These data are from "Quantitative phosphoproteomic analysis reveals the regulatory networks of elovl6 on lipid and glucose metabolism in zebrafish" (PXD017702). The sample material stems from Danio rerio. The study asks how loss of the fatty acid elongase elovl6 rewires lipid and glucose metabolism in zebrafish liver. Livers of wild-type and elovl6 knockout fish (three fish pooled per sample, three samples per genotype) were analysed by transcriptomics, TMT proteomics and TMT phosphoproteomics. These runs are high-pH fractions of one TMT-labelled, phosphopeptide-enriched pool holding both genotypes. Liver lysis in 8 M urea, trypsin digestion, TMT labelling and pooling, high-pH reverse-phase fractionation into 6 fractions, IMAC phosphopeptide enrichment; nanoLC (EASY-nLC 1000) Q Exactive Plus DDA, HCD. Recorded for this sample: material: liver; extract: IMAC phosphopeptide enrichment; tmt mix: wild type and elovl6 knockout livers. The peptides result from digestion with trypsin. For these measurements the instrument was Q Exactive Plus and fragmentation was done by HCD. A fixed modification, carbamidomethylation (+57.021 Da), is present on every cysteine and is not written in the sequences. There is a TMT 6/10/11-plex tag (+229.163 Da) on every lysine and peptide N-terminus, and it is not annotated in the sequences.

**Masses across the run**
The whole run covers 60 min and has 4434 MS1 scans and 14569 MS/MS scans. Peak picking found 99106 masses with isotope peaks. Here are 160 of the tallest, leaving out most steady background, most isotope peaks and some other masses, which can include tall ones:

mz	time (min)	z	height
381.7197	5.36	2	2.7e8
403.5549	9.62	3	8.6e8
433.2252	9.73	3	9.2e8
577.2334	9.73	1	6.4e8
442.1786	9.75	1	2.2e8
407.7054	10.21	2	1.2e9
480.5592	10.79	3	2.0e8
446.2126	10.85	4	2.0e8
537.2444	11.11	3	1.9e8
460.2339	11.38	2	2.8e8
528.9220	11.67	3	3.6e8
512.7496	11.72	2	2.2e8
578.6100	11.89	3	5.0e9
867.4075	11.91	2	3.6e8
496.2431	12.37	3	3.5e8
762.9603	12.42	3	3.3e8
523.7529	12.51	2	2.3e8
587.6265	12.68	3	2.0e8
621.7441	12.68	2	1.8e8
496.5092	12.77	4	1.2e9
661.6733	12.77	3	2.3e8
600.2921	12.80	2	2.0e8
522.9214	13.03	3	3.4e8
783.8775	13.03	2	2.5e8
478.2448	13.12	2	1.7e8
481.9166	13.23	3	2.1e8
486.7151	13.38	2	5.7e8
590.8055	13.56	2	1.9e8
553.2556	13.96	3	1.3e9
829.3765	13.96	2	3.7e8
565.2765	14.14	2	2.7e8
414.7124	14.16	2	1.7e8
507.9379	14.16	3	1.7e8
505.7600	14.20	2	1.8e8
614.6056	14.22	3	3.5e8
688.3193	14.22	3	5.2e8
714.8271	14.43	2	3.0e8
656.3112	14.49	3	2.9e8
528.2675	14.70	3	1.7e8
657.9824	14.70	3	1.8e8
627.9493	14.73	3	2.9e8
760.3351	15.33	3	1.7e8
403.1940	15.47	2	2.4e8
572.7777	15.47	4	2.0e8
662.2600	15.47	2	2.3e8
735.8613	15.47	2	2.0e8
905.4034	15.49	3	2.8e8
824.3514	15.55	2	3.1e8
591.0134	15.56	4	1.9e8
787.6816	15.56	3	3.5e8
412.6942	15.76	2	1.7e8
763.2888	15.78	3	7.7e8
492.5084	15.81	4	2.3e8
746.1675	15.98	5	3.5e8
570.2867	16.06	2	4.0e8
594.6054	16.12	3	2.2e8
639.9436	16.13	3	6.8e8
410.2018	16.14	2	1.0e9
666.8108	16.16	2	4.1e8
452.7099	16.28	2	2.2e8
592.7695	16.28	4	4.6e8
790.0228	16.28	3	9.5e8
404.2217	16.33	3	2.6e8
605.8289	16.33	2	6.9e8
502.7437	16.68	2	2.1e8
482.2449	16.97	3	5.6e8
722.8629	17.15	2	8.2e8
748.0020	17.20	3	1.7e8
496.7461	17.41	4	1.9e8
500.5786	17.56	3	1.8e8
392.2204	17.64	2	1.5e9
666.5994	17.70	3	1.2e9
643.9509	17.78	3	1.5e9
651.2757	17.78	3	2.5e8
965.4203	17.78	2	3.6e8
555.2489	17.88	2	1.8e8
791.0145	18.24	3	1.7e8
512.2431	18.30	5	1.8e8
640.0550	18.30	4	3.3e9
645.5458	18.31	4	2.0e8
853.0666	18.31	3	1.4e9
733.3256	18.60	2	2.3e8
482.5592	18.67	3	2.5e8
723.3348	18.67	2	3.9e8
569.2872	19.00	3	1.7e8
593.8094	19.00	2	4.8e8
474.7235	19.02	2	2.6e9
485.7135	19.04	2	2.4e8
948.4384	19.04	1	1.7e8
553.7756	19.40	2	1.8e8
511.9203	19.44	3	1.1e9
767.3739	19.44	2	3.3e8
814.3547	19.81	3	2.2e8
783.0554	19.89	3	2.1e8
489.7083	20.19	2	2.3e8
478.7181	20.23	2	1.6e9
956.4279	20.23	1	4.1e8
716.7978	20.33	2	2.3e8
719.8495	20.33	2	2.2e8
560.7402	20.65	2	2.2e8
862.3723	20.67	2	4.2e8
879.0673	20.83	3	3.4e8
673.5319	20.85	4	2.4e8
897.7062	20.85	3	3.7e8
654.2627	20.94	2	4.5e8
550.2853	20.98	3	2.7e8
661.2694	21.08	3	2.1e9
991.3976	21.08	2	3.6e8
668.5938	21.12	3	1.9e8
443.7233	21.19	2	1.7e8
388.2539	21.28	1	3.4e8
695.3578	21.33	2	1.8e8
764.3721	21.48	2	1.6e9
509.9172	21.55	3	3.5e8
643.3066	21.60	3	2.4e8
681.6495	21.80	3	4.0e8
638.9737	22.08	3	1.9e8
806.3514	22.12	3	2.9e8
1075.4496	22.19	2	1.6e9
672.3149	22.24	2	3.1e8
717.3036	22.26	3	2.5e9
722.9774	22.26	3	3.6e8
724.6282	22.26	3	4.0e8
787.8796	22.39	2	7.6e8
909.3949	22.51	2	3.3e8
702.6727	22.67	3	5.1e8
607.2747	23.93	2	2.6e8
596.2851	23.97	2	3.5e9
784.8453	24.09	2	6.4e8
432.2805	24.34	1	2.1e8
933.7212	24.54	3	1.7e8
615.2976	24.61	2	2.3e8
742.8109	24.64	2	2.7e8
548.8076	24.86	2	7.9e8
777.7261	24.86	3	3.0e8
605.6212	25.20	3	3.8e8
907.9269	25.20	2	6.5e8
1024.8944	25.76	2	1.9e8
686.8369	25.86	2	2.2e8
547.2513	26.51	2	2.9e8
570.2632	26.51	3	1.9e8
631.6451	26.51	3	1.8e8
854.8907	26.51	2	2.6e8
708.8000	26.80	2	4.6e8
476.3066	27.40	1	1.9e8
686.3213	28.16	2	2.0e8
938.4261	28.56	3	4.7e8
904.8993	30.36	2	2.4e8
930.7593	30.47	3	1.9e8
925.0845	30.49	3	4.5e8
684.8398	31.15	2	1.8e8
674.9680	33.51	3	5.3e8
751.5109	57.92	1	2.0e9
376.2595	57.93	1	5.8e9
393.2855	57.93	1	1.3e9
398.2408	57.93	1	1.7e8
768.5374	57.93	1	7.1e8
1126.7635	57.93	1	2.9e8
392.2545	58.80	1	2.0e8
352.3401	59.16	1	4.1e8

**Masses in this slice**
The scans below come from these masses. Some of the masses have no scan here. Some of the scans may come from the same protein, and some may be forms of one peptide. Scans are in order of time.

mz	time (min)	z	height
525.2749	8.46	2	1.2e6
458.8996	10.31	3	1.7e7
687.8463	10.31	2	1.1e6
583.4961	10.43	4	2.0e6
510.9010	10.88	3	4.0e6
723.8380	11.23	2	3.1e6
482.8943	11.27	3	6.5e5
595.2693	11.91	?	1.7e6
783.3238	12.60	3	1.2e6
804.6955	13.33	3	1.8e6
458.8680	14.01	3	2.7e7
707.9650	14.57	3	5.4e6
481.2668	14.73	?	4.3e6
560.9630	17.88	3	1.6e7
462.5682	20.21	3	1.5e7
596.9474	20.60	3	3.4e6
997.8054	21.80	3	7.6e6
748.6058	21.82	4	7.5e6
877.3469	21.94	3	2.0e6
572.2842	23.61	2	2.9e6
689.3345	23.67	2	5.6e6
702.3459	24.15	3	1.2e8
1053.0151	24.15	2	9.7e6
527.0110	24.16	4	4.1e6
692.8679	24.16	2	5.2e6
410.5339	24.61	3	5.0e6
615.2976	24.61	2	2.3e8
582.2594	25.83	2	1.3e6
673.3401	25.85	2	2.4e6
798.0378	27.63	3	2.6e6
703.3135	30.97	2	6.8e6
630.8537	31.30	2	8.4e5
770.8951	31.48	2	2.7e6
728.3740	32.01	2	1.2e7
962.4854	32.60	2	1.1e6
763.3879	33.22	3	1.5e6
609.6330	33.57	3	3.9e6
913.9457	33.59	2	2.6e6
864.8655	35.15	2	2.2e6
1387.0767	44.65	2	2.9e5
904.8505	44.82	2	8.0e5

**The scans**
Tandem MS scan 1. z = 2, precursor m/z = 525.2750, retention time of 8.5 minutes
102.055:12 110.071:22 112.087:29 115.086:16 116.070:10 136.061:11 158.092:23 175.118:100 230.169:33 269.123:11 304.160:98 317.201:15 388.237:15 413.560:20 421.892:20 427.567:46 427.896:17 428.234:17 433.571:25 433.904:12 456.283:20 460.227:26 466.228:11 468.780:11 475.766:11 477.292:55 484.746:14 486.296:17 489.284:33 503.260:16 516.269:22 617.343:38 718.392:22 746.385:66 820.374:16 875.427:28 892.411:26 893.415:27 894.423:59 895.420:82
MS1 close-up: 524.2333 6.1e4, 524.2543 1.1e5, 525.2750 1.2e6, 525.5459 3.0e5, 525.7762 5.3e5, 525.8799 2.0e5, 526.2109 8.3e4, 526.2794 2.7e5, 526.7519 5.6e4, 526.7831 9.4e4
Peak identities: 102.055 [imm E] | 112.087 [imm R-NH3] | 158.092 [y1-NH3] | 175.118 [y1] | 230.169 [whole tag] | 304.160 [y2] | 317.201 [b1] | 388.237 [b2] | 489.284 [b3] | 516.269 [precursor-H2O++] | 617.343 [b4] | 718.392 [a5] | 746.385 [b5] | 875.427 [b6]
Best match: SATQEER
P(correct): 98%

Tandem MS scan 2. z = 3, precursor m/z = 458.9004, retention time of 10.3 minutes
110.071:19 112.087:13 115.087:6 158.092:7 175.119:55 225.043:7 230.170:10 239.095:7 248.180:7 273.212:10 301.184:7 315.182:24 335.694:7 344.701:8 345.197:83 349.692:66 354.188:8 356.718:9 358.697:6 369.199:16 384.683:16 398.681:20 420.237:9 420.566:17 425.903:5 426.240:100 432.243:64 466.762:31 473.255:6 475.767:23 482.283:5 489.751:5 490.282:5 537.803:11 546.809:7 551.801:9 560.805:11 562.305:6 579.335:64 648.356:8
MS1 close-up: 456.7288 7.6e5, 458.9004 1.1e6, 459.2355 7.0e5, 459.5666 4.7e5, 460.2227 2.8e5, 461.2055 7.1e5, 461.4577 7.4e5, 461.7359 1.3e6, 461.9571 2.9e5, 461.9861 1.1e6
Peak identities: 110.071 [imm H] | 112.087 [imm R-NH3] | 158.092 [y1-NH3] | 175.119 [y1] | 230.170 [whole tag] | 315.182 [b3++] | 345.197 [b1] | 349.692 [b4-H3PO4++] | 369.199 [y3] | 398.681 [b4++] | 426.240 [precursor-H3PO4+++] | 466.762 [y8-H3PO4++] | 473.255 [b2] | 482.283 [y4] | 551.801 [b8-H3PO4++] | 562.305 [y5-NH3] | 579.335 [y5] | 648.356 [y6-H3PO4]
Best match: DQRS[+79.9663]PIGHR
P(correct): 99%

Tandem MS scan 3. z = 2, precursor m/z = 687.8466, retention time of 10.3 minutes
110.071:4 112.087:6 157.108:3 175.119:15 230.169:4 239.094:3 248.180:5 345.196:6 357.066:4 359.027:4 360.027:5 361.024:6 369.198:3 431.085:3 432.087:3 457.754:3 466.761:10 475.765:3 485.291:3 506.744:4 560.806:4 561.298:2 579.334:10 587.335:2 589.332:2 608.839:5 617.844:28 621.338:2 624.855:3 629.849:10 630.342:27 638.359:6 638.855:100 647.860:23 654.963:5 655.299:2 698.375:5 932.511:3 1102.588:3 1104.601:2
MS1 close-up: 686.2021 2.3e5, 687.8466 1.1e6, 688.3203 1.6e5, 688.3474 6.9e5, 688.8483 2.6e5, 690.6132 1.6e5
The same neutral mass as scan 2, at another charge and at about the same time. Recurring here: that scan's b1, y1, y3 and y5.
Peak identities: 110.071 [imm H] | 112.087 [imm R-NH3] | 157.108 [y1-H2O] | 175.119 [y1] | 230.169 [whole tag] | 345.196 [b1] | 369.198 [y3] | 466.761 [y8-H3PO4++] | 506.744 [y8-H2O++] | 579.334 [y5] | 638.855 [precursor-H3PO4++] | 698.375 [b4-H3PO4] | 932.511 [y8-H3PO4] | 1102.588 [b8-H3PO4]
Best match: DQRS[+79.9663]PIGHR
P(correct): 98%

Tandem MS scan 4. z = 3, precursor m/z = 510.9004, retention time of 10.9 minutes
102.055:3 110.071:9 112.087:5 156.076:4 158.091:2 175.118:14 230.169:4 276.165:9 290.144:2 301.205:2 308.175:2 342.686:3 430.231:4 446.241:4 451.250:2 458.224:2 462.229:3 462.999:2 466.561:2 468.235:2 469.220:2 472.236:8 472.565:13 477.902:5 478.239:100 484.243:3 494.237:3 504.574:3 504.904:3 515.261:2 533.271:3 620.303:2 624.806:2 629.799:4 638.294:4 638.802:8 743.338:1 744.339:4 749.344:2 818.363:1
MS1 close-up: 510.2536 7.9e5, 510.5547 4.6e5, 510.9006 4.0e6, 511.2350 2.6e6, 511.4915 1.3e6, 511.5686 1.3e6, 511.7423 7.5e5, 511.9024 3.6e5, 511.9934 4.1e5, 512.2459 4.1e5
Peak identities: 102.055 [imm E] | 110.071 [imm H] | 112.087 [imm R-NH3] | 158.091 [y1-NH3] | 175.118 [y1] | 230.169 [whole tag] | 308.175 [y4++] | 342.686 [y5-H3PO4++] | 446.241 [b2] | 451.250 [y3-NH3] | 478.239 [precursor-H3PO4+++] | 494.237 [y8-H3PO4++] | 515.261 [b3-H2O] | 533.271 [b3] | 620.303 [b4] | 629.799 [b9-H3PO4++] | 749.344 [b5] | 818.363 [b6-H3PO4]
Best match: SESSES[+79.9663]FHRR
P(correct): 99%

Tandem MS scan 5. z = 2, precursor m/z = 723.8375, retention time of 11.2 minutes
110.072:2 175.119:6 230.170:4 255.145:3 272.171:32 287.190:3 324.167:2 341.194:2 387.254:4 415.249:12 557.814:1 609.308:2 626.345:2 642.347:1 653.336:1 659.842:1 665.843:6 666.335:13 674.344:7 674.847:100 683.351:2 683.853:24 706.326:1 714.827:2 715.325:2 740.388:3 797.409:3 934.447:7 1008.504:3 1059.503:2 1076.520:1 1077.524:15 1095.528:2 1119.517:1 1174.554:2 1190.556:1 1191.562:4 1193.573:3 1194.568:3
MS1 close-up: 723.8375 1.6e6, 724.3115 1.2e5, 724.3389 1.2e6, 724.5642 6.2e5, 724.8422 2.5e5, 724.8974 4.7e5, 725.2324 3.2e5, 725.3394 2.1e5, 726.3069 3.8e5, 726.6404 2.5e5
Peak identities: 175.119 [y1] | 230.170 [whole tag] | 255.145 [y2-NH3] | 272.171 [y2] | 287.190 [b1] | 341.194 [y3-H3PO4] | 387.254 [a2] | 415.249 [b2] | 626.345 [b4] | 674.847 [precursor-H3PO4++] | 714.827 [precursor-H2O++] | 715.325 [precursor-NH3++] | 740.388 [b5] | 797.409 [b6] | 934.447 [y9-H3PO4] | 1008.504 [b8] | 1077.524 [b9-H3PO4]
Best match: GQPNNGPNS[+79.9663]PR
P(correct): 99%

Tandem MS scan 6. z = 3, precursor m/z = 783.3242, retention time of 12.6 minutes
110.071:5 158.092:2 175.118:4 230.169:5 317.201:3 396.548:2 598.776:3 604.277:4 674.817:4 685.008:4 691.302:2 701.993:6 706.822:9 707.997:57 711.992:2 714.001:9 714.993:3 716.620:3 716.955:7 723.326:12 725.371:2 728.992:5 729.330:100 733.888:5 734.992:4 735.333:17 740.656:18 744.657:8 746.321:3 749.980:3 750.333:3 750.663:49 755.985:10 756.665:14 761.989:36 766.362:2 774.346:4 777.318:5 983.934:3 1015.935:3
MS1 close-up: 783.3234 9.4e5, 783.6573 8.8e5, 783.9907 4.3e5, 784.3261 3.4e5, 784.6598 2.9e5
Peak identities: 158.092 [y1-NH3] | 175.118 [y1] | 230.169 [whole tag] | 317.201 [b1] | 598.776 [b11++] | 604.277 [y8] | 706.822 [b13-H3PO4++] | 750.663 [precursor-H3PO4+++] | 761.989 [precursor-CH4SO+++] | 774.346 [y10-CH4SO] | 777.318 [precursor-H2O+++]
Best match: SSGGSM[+15.9949]SGGSRFS[+79.9663]M[+15.9949]SGSGGGGGR
P(correct): 50%
Could also be: SSGGSM[+15.9949]S[+79.9663]GGSRFSM[+15.9949]SGSGGGGGR [10%]; SSGGS[+79.9663]M[+15.9949]SGGSRFSM[+15.9949]SGSGGGGGR [10%]; SS[+79.9663]GGSM[+15.9949]SGGSRFSM[+15.9949]SGSGGGGGR [10%]; none of these [20%]

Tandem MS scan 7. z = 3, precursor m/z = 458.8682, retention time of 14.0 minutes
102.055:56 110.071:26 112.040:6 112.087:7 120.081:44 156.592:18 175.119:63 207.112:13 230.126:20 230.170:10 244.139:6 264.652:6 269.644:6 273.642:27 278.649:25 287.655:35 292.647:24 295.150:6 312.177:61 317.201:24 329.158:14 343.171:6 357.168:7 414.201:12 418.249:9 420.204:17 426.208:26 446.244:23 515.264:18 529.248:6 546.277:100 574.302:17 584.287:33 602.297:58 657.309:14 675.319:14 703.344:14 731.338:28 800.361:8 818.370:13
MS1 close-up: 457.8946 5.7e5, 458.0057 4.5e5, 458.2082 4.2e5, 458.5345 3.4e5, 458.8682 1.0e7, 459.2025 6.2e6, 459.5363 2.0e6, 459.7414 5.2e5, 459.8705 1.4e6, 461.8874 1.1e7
Against scan 4, this peptide measures about 156.10 Da lighter. The peaks in common include scan 4's b2 and y1. Shifted by that mass, divided by the ion's charge: that scan's y4++ to 230.126 (y3++ here).
Peak identities: 102.055 [imm E] | 110.071 [imm H] | 112.087 [imm R-NH3] | 120.081 [imm F] | 156.592 [y2++] | 175.119 [y1] | 230.126 [y3++] | 230.170 [whole tag] | 273.642 [y4++] | 295.150 [y2-NH3] | 312.177 [y2] | 317.201 [b1] | 329.158 [y5-H2O++] | 418.249 [a2] | 426.208 [precursor-H3PO4+++] | 446.244 [b2] | 515.264 [b3-H3PO4] | 529.248 [y4-NH3] | 546.277 [y4] | 602.297 [b4-H3PO4] | 657.309 [y5-H2O] | 675.319 [y5] | 731.338 [b5-H3PO4] | 818.370 [b6-H3PO4]
Best match: SES[+79.9663]SESFHR
P(correct): 55%
Could also be: SESS[+79.9663]ESFHR [40%]

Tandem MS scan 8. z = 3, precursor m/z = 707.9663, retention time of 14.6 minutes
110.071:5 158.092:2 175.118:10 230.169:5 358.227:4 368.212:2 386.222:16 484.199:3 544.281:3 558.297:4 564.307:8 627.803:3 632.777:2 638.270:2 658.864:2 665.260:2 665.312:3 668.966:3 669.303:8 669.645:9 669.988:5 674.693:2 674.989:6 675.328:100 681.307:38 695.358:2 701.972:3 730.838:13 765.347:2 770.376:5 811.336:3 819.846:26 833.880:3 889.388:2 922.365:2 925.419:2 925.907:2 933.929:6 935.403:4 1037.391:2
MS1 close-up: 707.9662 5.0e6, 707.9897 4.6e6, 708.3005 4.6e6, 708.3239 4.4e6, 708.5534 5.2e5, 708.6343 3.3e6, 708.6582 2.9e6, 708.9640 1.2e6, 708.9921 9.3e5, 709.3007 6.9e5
Peak identities: 158.092 [y1-NH3] | 175.118 [y1] | 230.169 [whole tag] | 386.222 [b2-H3PO4] | 484.199 [b2] | 638.270 [b4] | 665.260 [y5] | 811.336 [y14-NH3++] | 819.846 [y14++] | 922.365 [y7] | 1037.391 [y8]
Best match: SS[+79.9663]PGAGYRDQESNCER
P(correct): 80%
Could also be: S[+79.9663]SPGAGYRDQESNCER [10%]

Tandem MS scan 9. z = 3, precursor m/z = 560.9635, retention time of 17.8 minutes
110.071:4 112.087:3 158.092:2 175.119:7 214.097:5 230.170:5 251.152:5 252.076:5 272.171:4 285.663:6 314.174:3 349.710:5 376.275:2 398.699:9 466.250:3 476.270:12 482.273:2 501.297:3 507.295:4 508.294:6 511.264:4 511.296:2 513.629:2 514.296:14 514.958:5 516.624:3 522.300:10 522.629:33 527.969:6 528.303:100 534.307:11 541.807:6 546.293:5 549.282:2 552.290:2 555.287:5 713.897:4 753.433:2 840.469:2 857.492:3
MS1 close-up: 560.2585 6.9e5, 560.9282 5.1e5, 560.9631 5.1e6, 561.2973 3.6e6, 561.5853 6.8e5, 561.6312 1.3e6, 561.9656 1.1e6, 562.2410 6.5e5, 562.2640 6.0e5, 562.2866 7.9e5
Peak identities: 112.087 [imm R-NH3] | 158.092 [y1-NH3] | 175.119 [y1] | 230.170 [whole tag] | 251.152 [b2++] | 272.171 [y2] | 285.663 [b3-H3PO4++] | 314.174 [b4-H3PO4++] | 501.297 [b2] | 507.295 [y10++] | 528.303 [precursor-H3PO4+++] | 541.807 [y11-H3PO4++] | 555.287 [precursor-NH3+++] | 840.469 [y8-NH3] | 857.492 [y8]
Best match: RDS[+79.9663]GVGASLTRPR
P(correct): 99%

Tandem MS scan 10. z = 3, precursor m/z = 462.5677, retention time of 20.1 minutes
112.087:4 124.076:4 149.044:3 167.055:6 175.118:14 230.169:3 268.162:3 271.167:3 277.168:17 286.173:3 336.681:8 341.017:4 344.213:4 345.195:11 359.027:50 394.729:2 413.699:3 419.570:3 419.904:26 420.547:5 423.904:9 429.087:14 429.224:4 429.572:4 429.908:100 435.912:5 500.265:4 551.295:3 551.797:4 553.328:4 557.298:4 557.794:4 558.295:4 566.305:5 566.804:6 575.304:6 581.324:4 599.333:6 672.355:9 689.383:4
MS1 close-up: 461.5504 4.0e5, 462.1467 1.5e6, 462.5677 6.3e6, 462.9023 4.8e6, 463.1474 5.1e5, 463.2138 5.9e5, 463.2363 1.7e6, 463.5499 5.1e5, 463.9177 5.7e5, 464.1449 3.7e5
Peak identities: 112.087 [imm R-NH3] | 175.118 [y1] | 230.169 [whole tag] | 336.681 [y5-NH3++] | 344.213 [b1] | 345.195 [y5++] | 394.729 [y6++] | 429.908 [precursor-H3PO4+++] | 500.265 [b3-H3PO4] | 557.298 [b8-H3PO4++] | 575.304 [y4-NH3] | 599.333 [b4-H3PO4] | 672.355 [y5-NH3] | 689.383 [y5]
Best match: NS[+79.9663]SVPNFRR
P(correct): 40%
Could also be: NSS[+79.9663]VPNFRR [35%]; none of these [25%]

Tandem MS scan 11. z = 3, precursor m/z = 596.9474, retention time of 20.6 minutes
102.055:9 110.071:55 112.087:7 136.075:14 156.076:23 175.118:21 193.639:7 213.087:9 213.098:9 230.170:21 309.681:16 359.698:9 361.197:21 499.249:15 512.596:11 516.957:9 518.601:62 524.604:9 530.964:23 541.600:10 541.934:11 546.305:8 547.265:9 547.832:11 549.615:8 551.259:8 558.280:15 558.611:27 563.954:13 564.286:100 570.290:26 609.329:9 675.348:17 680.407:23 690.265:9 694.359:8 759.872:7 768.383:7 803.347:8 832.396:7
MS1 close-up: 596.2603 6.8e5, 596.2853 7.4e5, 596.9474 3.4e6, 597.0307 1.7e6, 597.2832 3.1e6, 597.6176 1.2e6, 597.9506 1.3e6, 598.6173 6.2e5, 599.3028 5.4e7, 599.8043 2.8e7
Peak identities: 110.071 [imm H] | 112.087 [imm R-NH3] | 136.075 [imm Y] | 156.076 [y1] | 193.639 [b1++] | 213.098 [y2] | 230.170 [whole tag] | 309.681 [b3-H3PO4++] | 499.249 [b6-H3PO4++] | 564.286 [precursor-H3PO4+++] | 694.359 [y6] | 768.383 [b11-H3PO4++]
Best match: RYS[+79.9663]TYDDRPLGH
P(correct): 85%
Could also be: none of these [15%]

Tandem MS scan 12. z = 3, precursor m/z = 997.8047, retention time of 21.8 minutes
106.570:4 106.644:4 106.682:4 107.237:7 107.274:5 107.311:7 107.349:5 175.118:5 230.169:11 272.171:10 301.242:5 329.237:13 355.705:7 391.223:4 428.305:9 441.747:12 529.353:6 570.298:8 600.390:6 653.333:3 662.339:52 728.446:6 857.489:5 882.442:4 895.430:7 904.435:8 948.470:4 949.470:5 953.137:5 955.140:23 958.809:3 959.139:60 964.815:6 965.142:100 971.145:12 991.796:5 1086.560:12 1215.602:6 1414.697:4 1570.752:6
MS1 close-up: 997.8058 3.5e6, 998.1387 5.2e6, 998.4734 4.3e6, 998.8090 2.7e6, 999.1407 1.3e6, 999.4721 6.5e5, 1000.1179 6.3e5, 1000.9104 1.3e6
Peak identities: 175.118 [y1] | 230.169 [whole tag] | 272.171 [y2] | 301.242 [a1] | 329.237 [b1] | 355.705 [y6++] | 391.223 [y7++] | 428.305 [b2] | 441.747 [y8++] | 529.353 [b3] | 570.298 [y11++] | 600.390 [b4] | 653.333 [y13-H2O++] | 662.339 [y13++] | 728.446 [b5] | 857.489 [b6] | 904.435 [y18-H3PO4++] | 965.142 [precursor-H3PO4+++] | 991.796 [precursor-H2O+++] | 1086.560 [b8] | 1215.602 [b9] | 1414.697 [b11] | 1570.752 [b13-H3PO4]
Best match: VVTAQENDEQASS[+79.9663]PSGAETAGPQRPR
P(correct): 90%
Could also be: VVTAQENDEQAS[+79.9663]SPSGAETAGPQRPR [5%]

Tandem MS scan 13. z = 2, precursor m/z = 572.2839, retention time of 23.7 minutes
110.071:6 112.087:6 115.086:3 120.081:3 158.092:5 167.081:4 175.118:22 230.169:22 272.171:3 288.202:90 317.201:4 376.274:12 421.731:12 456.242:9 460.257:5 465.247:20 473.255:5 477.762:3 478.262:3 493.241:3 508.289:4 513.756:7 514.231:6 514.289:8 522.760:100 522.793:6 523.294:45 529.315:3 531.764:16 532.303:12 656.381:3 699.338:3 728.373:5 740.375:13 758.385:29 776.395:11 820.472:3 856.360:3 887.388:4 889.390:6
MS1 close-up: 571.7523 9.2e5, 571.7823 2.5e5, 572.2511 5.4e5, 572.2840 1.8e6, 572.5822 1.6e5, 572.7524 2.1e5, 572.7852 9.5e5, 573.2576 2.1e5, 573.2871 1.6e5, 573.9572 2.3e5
Peak identities: 112.087 [imm R-NH3] | 158.092 [y1-NH3] | 175.118 [y1] | 230.169 [whole tag] | 288.202 [y2] | 317.201 [b1] | 473.255 [b3-H3PO4] | 523.294 [precursor-H3PO4++] | 758.385 [b6-H3PO4] | 856.360 [b6]
Best match: SS[+79.9663]SLGDIR
P(correct): 50%
Could also be: SSS[+79.9663]LGDIR [35%]; none of these [15%]

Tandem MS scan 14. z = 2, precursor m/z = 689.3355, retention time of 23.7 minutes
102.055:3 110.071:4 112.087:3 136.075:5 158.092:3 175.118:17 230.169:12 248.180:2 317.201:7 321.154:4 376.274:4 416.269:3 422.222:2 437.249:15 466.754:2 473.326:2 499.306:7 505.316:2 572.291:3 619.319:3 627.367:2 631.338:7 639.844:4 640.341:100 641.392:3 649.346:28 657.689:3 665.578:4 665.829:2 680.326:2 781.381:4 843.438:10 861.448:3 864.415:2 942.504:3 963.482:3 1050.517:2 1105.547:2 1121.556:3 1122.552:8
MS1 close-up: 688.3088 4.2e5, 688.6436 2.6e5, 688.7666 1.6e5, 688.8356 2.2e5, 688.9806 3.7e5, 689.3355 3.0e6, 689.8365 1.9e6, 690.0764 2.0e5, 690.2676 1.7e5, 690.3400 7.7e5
Peak identities: 112.087 [imm R-NH3] | 136.075 [imm Y] | 158.092 [y1-NH3] | 175.118 [y1] | 230.169 [whole tag] | 317.201 [b1] | 321.154 [y2-NH3] | 416.269 [b2] | 437.249 [y3] | 499.306 [b3-H3PO4] | 627.367 [b4-H3PO4] | 640.341 [precursor-H3PO4++] | 680.326 [precursor-H2O++] | 781.381 [y6] | 843.438 [b6-H3PO4] | 864.415 [y7-H3PO4] | 942.504 [b7-H3PO4] | 963.482 [y8-H3PO4]
Best match: SVT[+79.9663]QTDVYR
P(correct): 98%

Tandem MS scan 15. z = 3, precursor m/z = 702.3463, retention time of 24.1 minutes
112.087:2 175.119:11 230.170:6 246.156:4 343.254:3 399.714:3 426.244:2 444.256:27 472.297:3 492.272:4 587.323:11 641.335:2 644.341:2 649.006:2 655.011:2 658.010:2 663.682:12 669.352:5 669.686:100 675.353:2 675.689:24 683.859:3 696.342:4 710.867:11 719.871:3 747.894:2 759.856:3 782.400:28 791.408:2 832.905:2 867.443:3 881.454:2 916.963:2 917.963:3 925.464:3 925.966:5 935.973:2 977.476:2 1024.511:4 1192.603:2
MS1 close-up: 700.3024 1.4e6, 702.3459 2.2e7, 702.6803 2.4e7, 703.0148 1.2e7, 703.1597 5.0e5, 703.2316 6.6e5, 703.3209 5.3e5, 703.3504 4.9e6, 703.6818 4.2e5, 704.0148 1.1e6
Peak identities: 112.087 [imm R-NH3] | 175.119 [y1] | 230.170 [whole tag] | 246.156 [y2] | 343.254 [b1] | 426.244 [y4-H2O] | 444.256 [y4] | 472.297 [b2] | 492.272 [y9-H3PO4++] | 587.323 [b3] | 641.335 [y6-H3PO4] | 644.341 [b4] | 669.686 [precursor-H3PO4+++] | 675.353 [b11-NH3++] | 683.859 [b11++] | 696.342 [precursor-H2O+++] | 710.867 [y14-H3PO4++] | 747.894 [b12++] | 759.856 [y14++] | 782.400 [b13-H3PO4++] | 832.905 [y16-H3PO4++] | 881.454 [b15-H3PO4++] | 916.963 [b16-H3PO4++] | 1024.511 [b8] | 1192.603 [b10-H2O]
Best match: LEDGGPPEVSRQS[+79.9663]PTAR
P(correct): 98%

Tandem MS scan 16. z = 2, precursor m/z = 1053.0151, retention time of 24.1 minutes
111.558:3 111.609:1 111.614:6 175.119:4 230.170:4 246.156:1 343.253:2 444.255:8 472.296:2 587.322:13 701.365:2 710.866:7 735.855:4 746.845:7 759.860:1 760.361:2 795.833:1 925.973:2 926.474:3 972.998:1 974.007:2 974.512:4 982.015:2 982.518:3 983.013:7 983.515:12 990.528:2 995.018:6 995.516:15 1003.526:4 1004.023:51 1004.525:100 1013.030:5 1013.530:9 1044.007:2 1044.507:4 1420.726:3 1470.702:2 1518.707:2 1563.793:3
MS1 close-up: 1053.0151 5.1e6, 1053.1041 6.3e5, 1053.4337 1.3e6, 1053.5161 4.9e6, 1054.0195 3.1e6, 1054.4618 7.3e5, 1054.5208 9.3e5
The same neutral mass as scan 15, at another charge and at about the same time. The peaks in common include that scan's b1, b2, b3, y1, y2, y4 and y14++.
Peak identities: 175.119 [y1] | 230.170 [whole tag] | 246.156 [y2] | 343.253 [b1] | 444.255 [y4] | 472.296 [b2] | 587.322 [b3] | 701.365 [b5] | 710.866 [y14-H3PO4++] | 759.860 [y14++] | 760.361 [y14++ isotope] | 1004.023 [precursor-H3PO4++] | 1004.525 [precursor-H3PO4++ isotope] | 1044.007 [precursor-H2O++] | 1044.507 [precursor-NH3++] | 1420.726 [y14-H3PO4] | 1518.707 [y14] | 1563.793 [b13-H3PO4]
Best match: LEDGGPPEVSRQS[+79.9663]PTAR
P(correct): 75%
Could also be: LEDGGPPEVS[+79.9663]RQSPTAR [15%]

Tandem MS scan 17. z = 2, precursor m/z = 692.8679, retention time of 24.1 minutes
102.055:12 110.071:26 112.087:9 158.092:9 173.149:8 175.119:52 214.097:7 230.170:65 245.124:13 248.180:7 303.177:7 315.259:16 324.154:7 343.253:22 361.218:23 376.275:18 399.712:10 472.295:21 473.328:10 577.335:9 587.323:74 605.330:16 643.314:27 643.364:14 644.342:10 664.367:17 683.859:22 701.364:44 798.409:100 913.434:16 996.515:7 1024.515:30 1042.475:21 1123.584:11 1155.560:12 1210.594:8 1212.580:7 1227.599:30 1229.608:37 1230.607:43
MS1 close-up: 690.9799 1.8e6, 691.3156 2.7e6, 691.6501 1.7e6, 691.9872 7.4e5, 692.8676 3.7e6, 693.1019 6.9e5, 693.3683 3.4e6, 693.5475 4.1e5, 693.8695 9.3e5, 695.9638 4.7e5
Compared with scan 15, the neutral mass is about 720.30 Da lighter. Recurring here: that scan's b1, b2, b3, b4, b8 and y1.
Peak identities: 102.055 [imm E] | 112.087 [imm R-NH3] | 158.092 [y1-NH3] | 175.119 [y1] | 230.170 [whole tag] | 245.124 [y2-NH3] | 315.259 [a1] | 324.154 [int(PPE)] | 343.253 [b1] | 361.218 [y3] | 472.295 [b2] | 587.323 [b3] | 644.342 [b4] | 683.859 [precursor-H2O++] | 701.364 [b5] | 913.434 [y9] | 996.515 [a8] | 1024.515 [b8] | 1042.475 [y10] | 1123.584 [b9]
Best match: LEDGGPPEVSR
P(correct): 99%

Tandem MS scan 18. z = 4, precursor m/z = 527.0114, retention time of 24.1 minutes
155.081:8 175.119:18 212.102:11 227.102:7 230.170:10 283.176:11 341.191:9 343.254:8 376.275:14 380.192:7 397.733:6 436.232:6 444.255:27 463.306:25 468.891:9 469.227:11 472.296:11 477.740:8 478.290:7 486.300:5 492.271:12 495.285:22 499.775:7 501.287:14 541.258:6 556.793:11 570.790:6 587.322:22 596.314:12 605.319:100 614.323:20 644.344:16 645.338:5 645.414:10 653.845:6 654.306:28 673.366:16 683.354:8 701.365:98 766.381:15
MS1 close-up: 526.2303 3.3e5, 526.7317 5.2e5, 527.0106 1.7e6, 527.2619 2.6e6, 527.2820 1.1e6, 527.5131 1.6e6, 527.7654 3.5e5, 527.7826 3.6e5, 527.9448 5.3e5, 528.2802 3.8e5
The same neutral mass as scan 15, at another charge and at about the same time. Shared peaks include scan 15's b1, b2, b3, b4, y1 and y4.
Peak identities: 155.081 [int(GP)] | 175.119 [y1] | 212.102 [int(GGP)] | 227.102 [int(PE)] | 230.170 [whole tag] | 343.254 [b1] | 444.255 [y4] | 468.891 [y12+++] | 469.227 [y12+++ isotope] | 472.296 [b2] | 492.271 [y9-H3PO4++] | 541.258 [y9++] | 556.793 [y10-H3PO4++] | 587.322 [b3] | 605.319 [y11-H3PO4++] | 644.344 [b4] | 653.845 [y12-H3PO4++] | 654.306 [y11++] | 673.366 [a5] | 683.354 [b5-H2O] | 701.365 [b5]
Best match: LEDGGPPEVSRQS[+79.9663]PTAR
P(correct): 85%
Could also be: LEDGGPPEVS[+79.9663]RQSPTAR [15%]

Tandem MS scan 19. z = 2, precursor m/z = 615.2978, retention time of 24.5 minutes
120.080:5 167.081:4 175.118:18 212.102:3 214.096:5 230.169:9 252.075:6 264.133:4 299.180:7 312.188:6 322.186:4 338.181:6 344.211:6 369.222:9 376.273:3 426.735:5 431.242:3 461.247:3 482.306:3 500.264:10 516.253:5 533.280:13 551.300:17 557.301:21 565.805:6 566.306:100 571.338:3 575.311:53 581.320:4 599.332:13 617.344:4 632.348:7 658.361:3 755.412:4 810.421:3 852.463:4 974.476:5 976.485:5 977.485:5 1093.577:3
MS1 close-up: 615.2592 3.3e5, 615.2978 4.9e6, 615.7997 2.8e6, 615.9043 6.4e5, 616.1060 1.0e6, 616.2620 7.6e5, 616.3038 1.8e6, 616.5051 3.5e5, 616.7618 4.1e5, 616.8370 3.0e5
Peak identities: 120.080 [imm F] | 175.118 [y1] | 212.102 [int(PN)] | 230.169 [whole tag] | 322.186 [y2] | 344.211 [b1] | 431.242 [b2] | 500.264 [b3-H3PO4] | 516.253 [y4-NH3] | 533.280 [y4] | 566.306 [precursor-H3PO4++] | 599.332 [b4-H3PO4] | 632.348 [y5] | 810.421 [b6-H3PO4]
Best match: NSS[+79.9663]VPNFR
P(correct): 90%

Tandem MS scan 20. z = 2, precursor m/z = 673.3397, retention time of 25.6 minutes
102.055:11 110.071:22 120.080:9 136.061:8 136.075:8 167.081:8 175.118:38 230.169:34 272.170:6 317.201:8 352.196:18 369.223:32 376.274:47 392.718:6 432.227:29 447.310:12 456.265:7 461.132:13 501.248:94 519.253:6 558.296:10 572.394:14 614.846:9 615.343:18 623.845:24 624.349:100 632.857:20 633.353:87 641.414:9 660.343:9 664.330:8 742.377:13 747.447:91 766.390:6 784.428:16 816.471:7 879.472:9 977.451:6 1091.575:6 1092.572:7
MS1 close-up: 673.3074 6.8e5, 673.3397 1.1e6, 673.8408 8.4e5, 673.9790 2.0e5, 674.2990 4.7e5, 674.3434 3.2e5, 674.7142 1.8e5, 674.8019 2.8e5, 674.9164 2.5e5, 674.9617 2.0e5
Peak identities: 175.118 [y1] | 230.169 [whole tag] | 272.170 [y2] | 317.201 [b1] | 352.196 [y3-NH3] | 369.223 [y3] | 432.227 [b2] | 501.248 [b3-H3PO4] | 624.349 [precursor-H3PO4++] | 664.330 [precursor-H2O++] | 747.447 [y7] | 766.390 [b6-H3PO4] | 816.471 [y8-H3PO4] | 879.472 [b7-H3PO4] | 977.451 [b7]
Best match: SDS[+79.9663]PPAIPPR
P(correct): 99%

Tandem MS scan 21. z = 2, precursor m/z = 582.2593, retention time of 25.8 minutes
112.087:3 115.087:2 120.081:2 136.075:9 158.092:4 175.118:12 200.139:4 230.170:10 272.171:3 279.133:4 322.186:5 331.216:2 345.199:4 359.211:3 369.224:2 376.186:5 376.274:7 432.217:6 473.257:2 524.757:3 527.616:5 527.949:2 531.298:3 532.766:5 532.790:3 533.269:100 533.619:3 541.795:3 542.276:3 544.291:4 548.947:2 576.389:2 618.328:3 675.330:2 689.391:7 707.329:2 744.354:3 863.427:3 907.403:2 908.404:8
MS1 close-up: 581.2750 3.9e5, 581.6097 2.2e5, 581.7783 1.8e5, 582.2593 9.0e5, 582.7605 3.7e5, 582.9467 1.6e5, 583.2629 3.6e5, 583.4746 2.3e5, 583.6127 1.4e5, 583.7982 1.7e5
Peak identities: 112.087 [imm R-NH3] | 120.081 [imm F] | 158.092 [y1-NH3] | 175.118 [y1] | 230.170 [whole tag] | 322.186 [y2] | 331.216 [a1] | 359.211 [b1] | 473.257 [b2] | 533.269 [precursor-H3PO4++] | 544.291 [b3] | 675.330 [b4] | 707.329 [y6-H3PO4] | 744.354 [b5-H3PO4]
Best match: ENAMS[+79.9663]FR
P(correct): 90%

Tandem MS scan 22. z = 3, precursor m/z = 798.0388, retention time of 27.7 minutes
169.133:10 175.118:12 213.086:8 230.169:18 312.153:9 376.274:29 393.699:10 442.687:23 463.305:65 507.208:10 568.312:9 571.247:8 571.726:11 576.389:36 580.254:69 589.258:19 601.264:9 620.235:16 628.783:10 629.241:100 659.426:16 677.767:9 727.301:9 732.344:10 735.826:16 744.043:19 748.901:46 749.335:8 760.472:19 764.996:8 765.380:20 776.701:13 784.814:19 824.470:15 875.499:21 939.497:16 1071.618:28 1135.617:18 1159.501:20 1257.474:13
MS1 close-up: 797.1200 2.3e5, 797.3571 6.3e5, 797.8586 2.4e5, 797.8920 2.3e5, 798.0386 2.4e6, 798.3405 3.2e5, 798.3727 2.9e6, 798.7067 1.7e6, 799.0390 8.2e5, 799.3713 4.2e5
Peak identities: 213.086 [int(DP)] | 230.169 [whole tag] | 312.153 [int(DPV)] | 376.274 [y1] | 393.699 [b5-H3PO4++] | 442.687 [b5++] | 463.305 [y2] | 507.208 [b6++] | 568.312 [y8++] | 571.726 [b7++] | 576.389 [y3] | 580.254 [b8-H3PO4++] | 620.235 [b8-H2O++] | 628.783 [b9-H3PO4++] | 629.241 [b8++] | 659.426 [y4-CH4SO] | 677.767 [b9++] | 727.301 [b10++] | 735.826 [b11-H3PO4++] | 760.472 [y5-CH4SO] | 765.380 [precursor-H3PO4+++] | 776.701 [precursor-CH4SO+++] | 784.814 [b11++] | 824.470 [y5] | 875.499 [y6-CH4SO] | 939.497 [y6] | 1071.618 [y8-CH4SO] | 1135.617 [y8] | 1159.501 [b8-H3PO4] | 1257.474 [b8]
Best match: SRS[+79.9663]EDEEDPVDTM[+15.9949]ISK
P(correct): 50%
Could also be: S[+79.9663]RSEDEEDPVDTM[+15.9949]ISK [50%]

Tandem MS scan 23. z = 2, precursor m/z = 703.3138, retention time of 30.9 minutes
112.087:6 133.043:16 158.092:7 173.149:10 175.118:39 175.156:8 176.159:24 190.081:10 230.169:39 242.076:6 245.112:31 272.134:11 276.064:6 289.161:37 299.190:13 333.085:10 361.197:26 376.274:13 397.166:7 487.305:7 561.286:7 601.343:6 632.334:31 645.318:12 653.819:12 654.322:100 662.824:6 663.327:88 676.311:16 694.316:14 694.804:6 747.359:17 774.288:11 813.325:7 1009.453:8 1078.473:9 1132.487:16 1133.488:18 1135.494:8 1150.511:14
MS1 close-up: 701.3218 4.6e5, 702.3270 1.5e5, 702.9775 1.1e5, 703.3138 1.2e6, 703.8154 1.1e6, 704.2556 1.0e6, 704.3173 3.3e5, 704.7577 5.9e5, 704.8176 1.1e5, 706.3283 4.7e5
Peak identities: 112.087 [imm R-NH3] | 158.092 [y1-NH3] | 175.118 [y1] | 230.169 [whole tag] | 272.134 [y2-NH3] | 289.161 [y2] | 397.166 [b1] | 561.286 [b3-H3PO4] | 632.334 [y5] | 654.322 [precursor-H3PO4++] | 676.311 [b4-H3PO4] | 694.804 [precursor-NH3++] | 747.359 [y6] | 774.288 [b4] | 1009.453 [y8]
Best match: S[+79.9663]FDDLTENR
P(correct): 99%

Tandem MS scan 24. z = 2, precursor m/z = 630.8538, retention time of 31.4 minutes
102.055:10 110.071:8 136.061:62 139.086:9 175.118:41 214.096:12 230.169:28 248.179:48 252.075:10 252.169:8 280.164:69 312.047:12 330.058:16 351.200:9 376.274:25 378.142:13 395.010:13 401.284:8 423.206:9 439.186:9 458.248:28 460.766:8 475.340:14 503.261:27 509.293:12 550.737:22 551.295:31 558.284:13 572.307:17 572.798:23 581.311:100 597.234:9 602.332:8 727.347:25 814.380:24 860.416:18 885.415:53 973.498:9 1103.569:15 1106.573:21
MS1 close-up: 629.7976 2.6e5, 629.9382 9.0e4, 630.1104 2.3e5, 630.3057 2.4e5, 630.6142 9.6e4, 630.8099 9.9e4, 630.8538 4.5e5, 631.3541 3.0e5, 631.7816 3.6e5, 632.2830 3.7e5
Peak identities: 102.055 [imm E] | 175.118 [y1] | 230.169 [whole tag] | 401.284 [y3] | 602.332 [b4] | 860.416 [b6] | 973.498 [b7]
Best match: SGVEEELLR
P(correct): 90%

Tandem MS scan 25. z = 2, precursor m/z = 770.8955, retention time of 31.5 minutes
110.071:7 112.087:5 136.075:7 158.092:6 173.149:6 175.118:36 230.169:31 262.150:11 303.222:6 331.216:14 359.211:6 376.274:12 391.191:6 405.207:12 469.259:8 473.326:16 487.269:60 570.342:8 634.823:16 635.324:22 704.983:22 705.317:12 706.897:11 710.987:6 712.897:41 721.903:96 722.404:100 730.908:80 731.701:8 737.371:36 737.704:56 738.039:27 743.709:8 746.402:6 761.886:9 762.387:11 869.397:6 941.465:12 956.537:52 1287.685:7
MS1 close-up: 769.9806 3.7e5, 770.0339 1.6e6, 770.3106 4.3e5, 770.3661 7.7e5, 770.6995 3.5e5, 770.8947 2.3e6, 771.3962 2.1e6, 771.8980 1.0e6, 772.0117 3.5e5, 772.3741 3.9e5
Peak identities: 112.087 [imm R-NH3] | 158.092 [y1-NH3] | 175.118 [y1] | 230.169 [whole tag] | 303.222 [a1] | 331.216 [b1] | 405.207 [y3] | 487.269 [b3-H3PO4] | 721.903 [precursor-H3PO4++] | 722.404 [precursor-H3PO4++ isotope] | 746.402 [y6] | 761.886 [precursor-H2O++] | 762.387 [precursor-H2O++ isotope] | 956.537 [y8]
Best match: TSS[+79.9663]PIVLETER
P(correct): 85%
Could also be: TS[+79.9663]SPIVLETER [15%]

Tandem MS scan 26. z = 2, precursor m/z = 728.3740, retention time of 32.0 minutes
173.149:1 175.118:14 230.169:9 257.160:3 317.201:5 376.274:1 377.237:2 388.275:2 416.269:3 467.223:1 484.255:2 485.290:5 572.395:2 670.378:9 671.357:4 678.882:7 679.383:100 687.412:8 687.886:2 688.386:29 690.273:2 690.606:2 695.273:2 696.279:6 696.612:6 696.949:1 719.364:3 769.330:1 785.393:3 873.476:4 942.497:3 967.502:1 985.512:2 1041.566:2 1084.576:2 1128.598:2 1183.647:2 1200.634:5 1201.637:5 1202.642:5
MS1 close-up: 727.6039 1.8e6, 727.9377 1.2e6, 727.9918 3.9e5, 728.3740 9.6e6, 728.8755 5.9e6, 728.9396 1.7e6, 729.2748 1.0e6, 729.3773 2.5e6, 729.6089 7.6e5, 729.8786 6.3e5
Peak identities: 175.118 [y1] | 230.169 [whole tag] | 257.160 [y2-NH3] | 317.201 [b1] | 388.275 [a2] | 416.269 [b2] | 485.290 [b3-H3PO4] | 671.357 [b5-H3PO4] | 679.383 [precursor-H3PO4++] | 687.412 [y6] | 719.364 [precursor-H2O++] | 769.330 [b5] | 785.393 [b6-H3PO4] | 873.476 [y8] | 942.497 [y9-H3PO4] | 985.512 [b8-H3PO4] | 1041.566 [y10-H3PO4] | 1084.576 [b9-H3PO4] | 1183.647 [b10-H3PO4]
Best match: SVS[+79.9663]ADNLSVVR
P(correct): 99%

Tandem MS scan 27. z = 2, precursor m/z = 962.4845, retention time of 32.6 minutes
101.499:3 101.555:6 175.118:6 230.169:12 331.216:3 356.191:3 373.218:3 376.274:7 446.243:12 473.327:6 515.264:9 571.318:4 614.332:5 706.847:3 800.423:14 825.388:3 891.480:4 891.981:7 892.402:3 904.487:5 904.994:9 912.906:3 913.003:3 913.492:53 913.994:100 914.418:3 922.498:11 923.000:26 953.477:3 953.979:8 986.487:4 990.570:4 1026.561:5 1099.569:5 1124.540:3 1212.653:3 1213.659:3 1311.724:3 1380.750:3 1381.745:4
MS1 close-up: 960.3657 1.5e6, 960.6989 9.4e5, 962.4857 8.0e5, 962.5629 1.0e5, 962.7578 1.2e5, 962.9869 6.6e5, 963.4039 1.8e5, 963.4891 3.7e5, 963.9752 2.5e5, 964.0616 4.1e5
Peak identities: 175.118 [y1] | 230.169 [whole tag] | 331.216 [b1] | 356.191 [y3-NH3] | 373.218 [y3] | 446.243 [b2] | 515.264 [b3-H3PO4] | 571.318 [y5] | 614.332 [b4-H3PO4] | 800.423 [y7] | 825.388 [b5] | 913.492 [precursor-H3PO4++] | 913.994 [precursor-H3PO4++ isotope] | 953.477 [precursor-H2O++] | 986.487 [y9] | 1026.561 [b8-H3PO4] | 1099.569 [y10] | 1124.540 [b8] | 1212.653 [y11] | 1213.659 [y11 isotope] | 1311.724 [y12] | 1380.750 [y13-H3PO4] | 1381.745 [y13-H3PO4 isotope]
Best match: TDS[+79.9663]VIIADQTPTPTR
P(correct): 99%

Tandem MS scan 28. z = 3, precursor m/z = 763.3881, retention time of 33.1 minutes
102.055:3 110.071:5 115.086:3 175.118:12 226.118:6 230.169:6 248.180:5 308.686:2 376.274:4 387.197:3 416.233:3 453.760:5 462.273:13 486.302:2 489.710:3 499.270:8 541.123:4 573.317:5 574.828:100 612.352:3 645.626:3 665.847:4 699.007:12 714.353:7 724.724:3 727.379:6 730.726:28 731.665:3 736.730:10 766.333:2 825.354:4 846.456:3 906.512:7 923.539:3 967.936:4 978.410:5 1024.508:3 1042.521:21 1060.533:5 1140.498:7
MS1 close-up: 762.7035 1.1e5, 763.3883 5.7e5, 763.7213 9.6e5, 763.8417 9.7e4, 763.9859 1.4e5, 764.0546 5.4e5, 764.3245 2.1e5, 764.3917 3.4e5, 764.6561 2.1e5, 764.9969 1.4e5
Peak identities: 102.055 [imm E] | 175.118 [y1] | 226.118 [int(PQ)] | 230.169 [whole tag] | 416.233 [b2] | 453.760 [y8-NH3++] | 462.273 [y8++] | 486.302 [y4] | 499.270 [b3-H3PO4] | 574.828 [y10++] | 612.352 [b4-H3PO4] | 727.379 [b5-H3PO4] | 730.726 [precursor-H3PO4+++] | 825.354 [b5] | 846.456 [y15++] | 906.512 [y8-NH3] | 923.539 [y8] | 1042.521 [b8-H3PO4] | 1140.498 [b8]
Best match: GET[+79.9663]LDISDPQPPSRPLTR
P(correct): 90%

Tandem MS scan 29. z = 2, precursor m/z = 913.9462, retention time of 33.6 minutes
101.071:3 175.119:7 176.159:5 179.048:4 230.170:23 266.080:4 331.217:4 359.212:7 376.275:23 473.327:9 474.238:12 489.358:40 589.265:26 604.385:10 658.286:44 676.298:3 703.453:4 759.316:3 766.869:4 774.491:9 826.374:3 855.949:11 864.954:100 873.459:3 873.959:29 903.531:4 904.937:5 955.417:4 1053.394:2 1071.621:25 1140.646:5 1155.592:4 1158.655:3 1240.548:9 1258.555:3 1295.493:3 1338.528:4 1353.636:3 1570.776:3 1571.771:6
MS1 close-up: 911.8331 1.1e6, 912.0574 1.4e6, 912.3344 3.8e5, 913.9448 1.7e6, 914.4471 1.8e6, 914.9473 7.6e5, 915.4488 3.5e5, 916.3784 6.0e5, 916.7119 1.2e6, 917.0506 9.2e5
Peak identities: 230.170 [whole tag] | 331.217 [a1] | 359.212 [b1] | 376.275 [y1] | 474.238 [b2] | 489.358 [y2] | 589.265 [b3] | 604.385 [y3] | 658.286 [b4-H3PO4] | 703.453 [y4] | 774.491 [y5] | 826.374 [b6-H3PO4] | 864.954 [precursor-H3PO4++] | 903.531 [y6] | 904.937 [precursor-H2O++] | 955.417 [b7-H3PO4] | 1053.394 [b7] | 1071.621 [y8] | 1140.646 [y9-H3PO4] | 1240.548 [b10-H3PO4] | 1338.528 [b10] | 1353.636 [y10]
Best match: EDDS[+79.9663]PAEAVDIK
P(correct): 99%

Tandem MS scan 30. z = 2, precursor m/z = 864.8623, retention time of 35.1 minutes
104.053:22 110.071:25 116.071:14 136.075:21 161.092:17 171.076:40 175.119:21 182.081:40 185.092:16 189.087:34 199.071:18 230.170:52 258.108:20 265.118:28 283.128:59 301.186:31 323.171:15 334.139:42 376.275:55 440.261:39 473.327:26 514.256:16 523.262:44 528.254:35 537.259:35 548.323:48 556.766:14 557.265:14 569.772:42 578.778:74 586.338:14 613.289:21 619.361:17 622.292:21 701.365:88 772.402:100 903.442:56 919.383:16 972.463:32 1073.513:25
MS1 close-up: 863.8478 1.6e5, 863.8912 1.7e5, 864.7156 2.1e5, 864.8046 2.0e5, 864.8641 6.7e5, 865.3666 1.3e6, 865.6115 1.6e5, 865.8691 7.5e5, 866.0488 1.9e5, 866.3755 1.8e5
Peak identities: 104.053 [imm M] | 136.075 [imm Y] | 182.081 [y1] | 230.170 [whole tag] | 265.118 [y2-H2O] | 283.128 [y2] | 586.338 [b3] | 701.365 [b4] | 772.402 [b5] | 903.442 [b6] | 972.463 [b7-H3PO4] | 1073.513 [b8-H3PO4]
Best match: LNEDAMS[+79.9663]TTSSTY
P(correct): 70%
Could also be: LNEDAMST[+79.9663]TSSTY [20%]

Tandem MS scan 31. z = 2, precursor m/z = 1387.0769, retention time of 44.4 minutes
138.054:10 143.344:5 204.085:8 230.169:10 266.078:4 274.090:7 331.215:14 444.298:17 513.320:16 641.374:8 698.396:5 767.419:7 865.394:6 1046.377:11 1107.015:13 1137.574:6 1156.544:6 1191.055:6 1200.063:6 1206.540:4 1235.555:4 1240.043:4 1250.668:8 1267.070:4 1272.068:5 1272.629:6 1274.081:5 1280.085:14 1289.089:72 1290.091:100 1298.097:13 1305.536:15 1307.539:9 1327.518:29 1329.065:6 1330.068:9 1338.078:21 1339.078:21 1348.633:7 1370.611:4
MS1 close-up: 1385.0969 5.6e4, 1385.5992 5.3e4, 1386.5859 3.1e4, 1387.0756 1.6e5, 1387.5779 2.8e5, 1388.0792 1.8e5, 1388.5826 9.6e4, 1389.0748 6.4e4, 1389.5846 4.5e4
Peak identities: none made
Best match: none found

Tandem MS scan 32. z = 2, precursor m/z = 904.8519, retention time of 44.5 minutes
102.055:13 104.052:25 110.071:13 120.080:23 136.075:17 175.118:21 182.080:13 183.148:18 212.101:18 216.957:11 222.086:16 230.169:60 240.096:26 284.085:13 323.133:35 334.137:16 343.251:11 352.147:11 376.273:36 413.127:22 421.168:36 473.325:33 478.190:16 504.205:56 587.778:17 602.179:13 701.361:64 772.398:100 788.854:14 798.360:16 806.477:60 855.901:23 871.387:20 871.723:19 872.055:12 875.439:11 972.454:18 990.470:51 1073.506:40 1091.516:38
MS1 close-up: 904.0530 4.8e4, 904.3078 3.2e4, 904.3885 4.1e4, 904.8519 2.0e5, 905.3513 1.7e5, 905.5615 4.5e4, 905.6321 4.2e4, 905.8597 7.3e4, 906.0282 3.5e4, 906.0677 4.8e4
Peak identities: 102.055 [imm E] | 104.052 [imm M] | 136.075 [imm Y] | 182.080 [y1] | 230.169 [whole tag] | 343.251 [b1] | 352.147 [y3-H3PO4] | 701.361 [b4] | 772.398 [b5] | 972.454 [b7-H2O] | 990.470 [b7] | 1073.506 [b8-H2O] | 1091.516 [b8]
Best match: LNEDAMSTTS[+79.9663]ST[+79.9663]Y
P(correct): 45%
Could also be: LNEDAMSTTS[+79.9663]S[+79.9663]TY [25%]; LNEDAMSTT[+79.9663]SST[+79.9663]Y [5%]; none of these [25%]

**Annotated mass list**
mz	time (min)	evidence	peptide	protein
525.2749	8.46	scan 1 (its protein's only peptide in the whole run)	SATQEER	ell (rests on one peptide)
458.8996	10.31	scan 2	DQRS[+79.9663]PIGHR	chd1
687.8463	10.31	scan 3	DQRS[+79.9663]PIGHR	chd1
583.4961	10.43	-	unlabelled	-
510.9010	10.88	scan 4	SESSES[+79.9663]FHRR	eps15
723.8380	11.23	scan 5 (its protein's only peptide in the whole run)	GQPNNGPNS[+79.9663]PR	zmynd8 (rests on one peptide)
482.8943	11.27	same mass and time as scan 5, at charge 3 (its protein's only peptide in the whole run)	GQPNNGPNS[+79.9663]PR	zmynd8 (rests on one peptide)
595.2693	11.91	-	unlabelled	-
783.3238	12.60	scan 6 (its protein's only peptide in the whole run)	SSGGSM[+15.9949]SGGSRFS[+79.9663]M[+15.9949]SGSGGGGGR (uncertain)	krt91 (or a close relative), if the peptide is right (rests on one peptide)
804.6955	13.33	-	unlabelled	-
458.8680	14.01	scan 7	SES[+79.9663]SESFHR (site uncertain)	eps15
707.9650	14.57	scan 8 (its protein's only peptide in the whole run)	SS[+79.9663]PGAGYRDQESNCER (site uncertain)	zfhx4 (rests on one peptide)
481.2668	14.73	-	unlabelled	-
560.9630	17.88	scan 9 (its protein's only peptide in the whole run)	RDS[+79.9663]GVGASLTRPR	stard13a (rests on one peptide)
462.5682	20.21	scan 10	NS[+79.9663]SVPNFRR (only a guess)	mtfr1l, if the peptide is right
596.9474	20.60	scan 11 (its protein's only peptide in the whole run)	RYS[+79.9663]TYDDRPLGH	tnfaip1 (rests on one peptide)
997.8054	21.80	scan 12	VVTAQENDEQASS[+79.9663]PSGAETAGPQRPR (site uncertain)	wdr44
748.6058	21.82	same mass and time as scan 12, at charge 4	VVTAQENDEQASS[+79.9663]PSGAETAGPQRPR (site uncertain)	wdr44
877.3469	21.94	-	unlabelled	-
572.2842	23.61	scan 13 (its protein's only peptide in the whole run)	SS[+79.9663]SLGDIR (site uncertain)	als2b (rests on one peptide)
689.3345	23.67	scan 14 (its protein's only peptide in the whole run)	SVT[+79.9663]QTDVYR	rock2a (rests on one peptide)
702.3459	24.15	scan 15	LEDGGPPEVSRQS[+79.9663]PTAR	irf2bp1
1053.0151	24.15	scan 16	LEDGGPPEVSRQS[+79.9663]PTAR (site uncertain)	irf2bp1
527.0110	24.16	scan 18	LEDGGPPEVSRQS[+79.9663]PTAR (site uncertain)	irf2bp1
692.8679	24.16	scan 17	LEDGGPPEVSR	irf2bp1
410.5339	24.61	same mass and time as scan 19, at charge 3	NSS[+79.9663]VPNFR	mtfr1l
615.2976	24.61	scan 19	NSS[+79.9663]VPNFR	mtfr1l
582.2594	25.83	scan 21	ENAMS[+79.9663]FR	adam17b
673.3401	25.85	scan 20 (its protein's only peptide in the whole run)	SDS[+79.9663]PPAIPPR	sos2 (rests on one peptide)
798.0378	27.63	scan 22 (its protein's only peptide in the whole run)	SRS[+79.9663]EDEEDPVDTM[+15.9949]ISK (site uncertain)	coa4 (rests on one peptide)
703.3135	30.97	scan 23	S[+79.9663]FDDLTENR	adam17b
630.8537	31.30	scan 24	SGVEEELLR	wdr44
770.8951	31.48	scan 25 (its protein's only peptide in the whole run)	TSS[+79.9663]PIVLETER (site uncertain)	si:ch211-161h7.4 (rests on one peptide)
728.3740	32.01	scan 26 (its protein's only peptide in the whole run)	SVS[+79.9663]ADNLSVVR	ccny (rests on one peptide)
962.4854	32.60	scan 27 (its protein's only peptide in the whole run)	TDS[+79.9663]VIIADQTPTPTR	atf7a (rests on one peptide)
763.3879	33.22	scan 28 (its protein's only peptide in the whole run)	GET[+79.9663]LDISDPQPPSRPLTR	ankrd27 (rests on one peptide)
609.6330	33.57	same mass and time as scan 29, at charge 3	EDDS[+79.9663]PAEAVDIK	chd1
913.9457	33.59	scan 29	EDDS[+79.9663]PAEAVDIK	chd1
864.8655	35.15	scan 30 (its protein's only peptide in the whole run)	LNEDAMS[+79.9663]TTSSTY (site uncertain)	ppp4r1 (rests on one peptide)
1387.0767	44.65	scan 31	unlabelled	-
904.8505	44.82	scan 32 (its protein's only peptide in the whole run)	LNEDAMSTTS[+79.9663]ST[+79.9663]Y (only a guess)	ppp4r1, if the peptide is right (rests on one peptide)

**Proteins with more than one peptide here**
- Scans 2, 3 and 29: 2 peptides of Chromodomain-helicase-DNA-binding protein 1 isoform X1 (chd1, A0A8M3B604). These scans cover residues 1445-1456 and 1748-1756 of its 1778 residues.
- Scans 4 and 7: 2 peptides of Epidermal growth factor receptor pathway substrate 15 (eps15, F1QIJ6). These scans cover residues 940-949 of its 1039 residues.
- Scans 12 and 24: 2 peptides of WD repeat-containing protein 44 isoform X1 (wdr44, A0AC58JKE7). These scans cover residues 75-83 and 308-333 of its 904 residues.
- Scans 15, 16, 17 and 18: 2 peptides of Interferon regulatory factor 2-binding protein 1 (irf2bp1, Q1LV17). These scans cover residues 115-131 of its 605 residues.
- Scans 21 and 23: 2 peptides of Disintegrin and metalloproteinase domain-containing protein 17 (adam17b, A0ACD6B6Z0). These scans cover residues 814-829 of its 843 residues.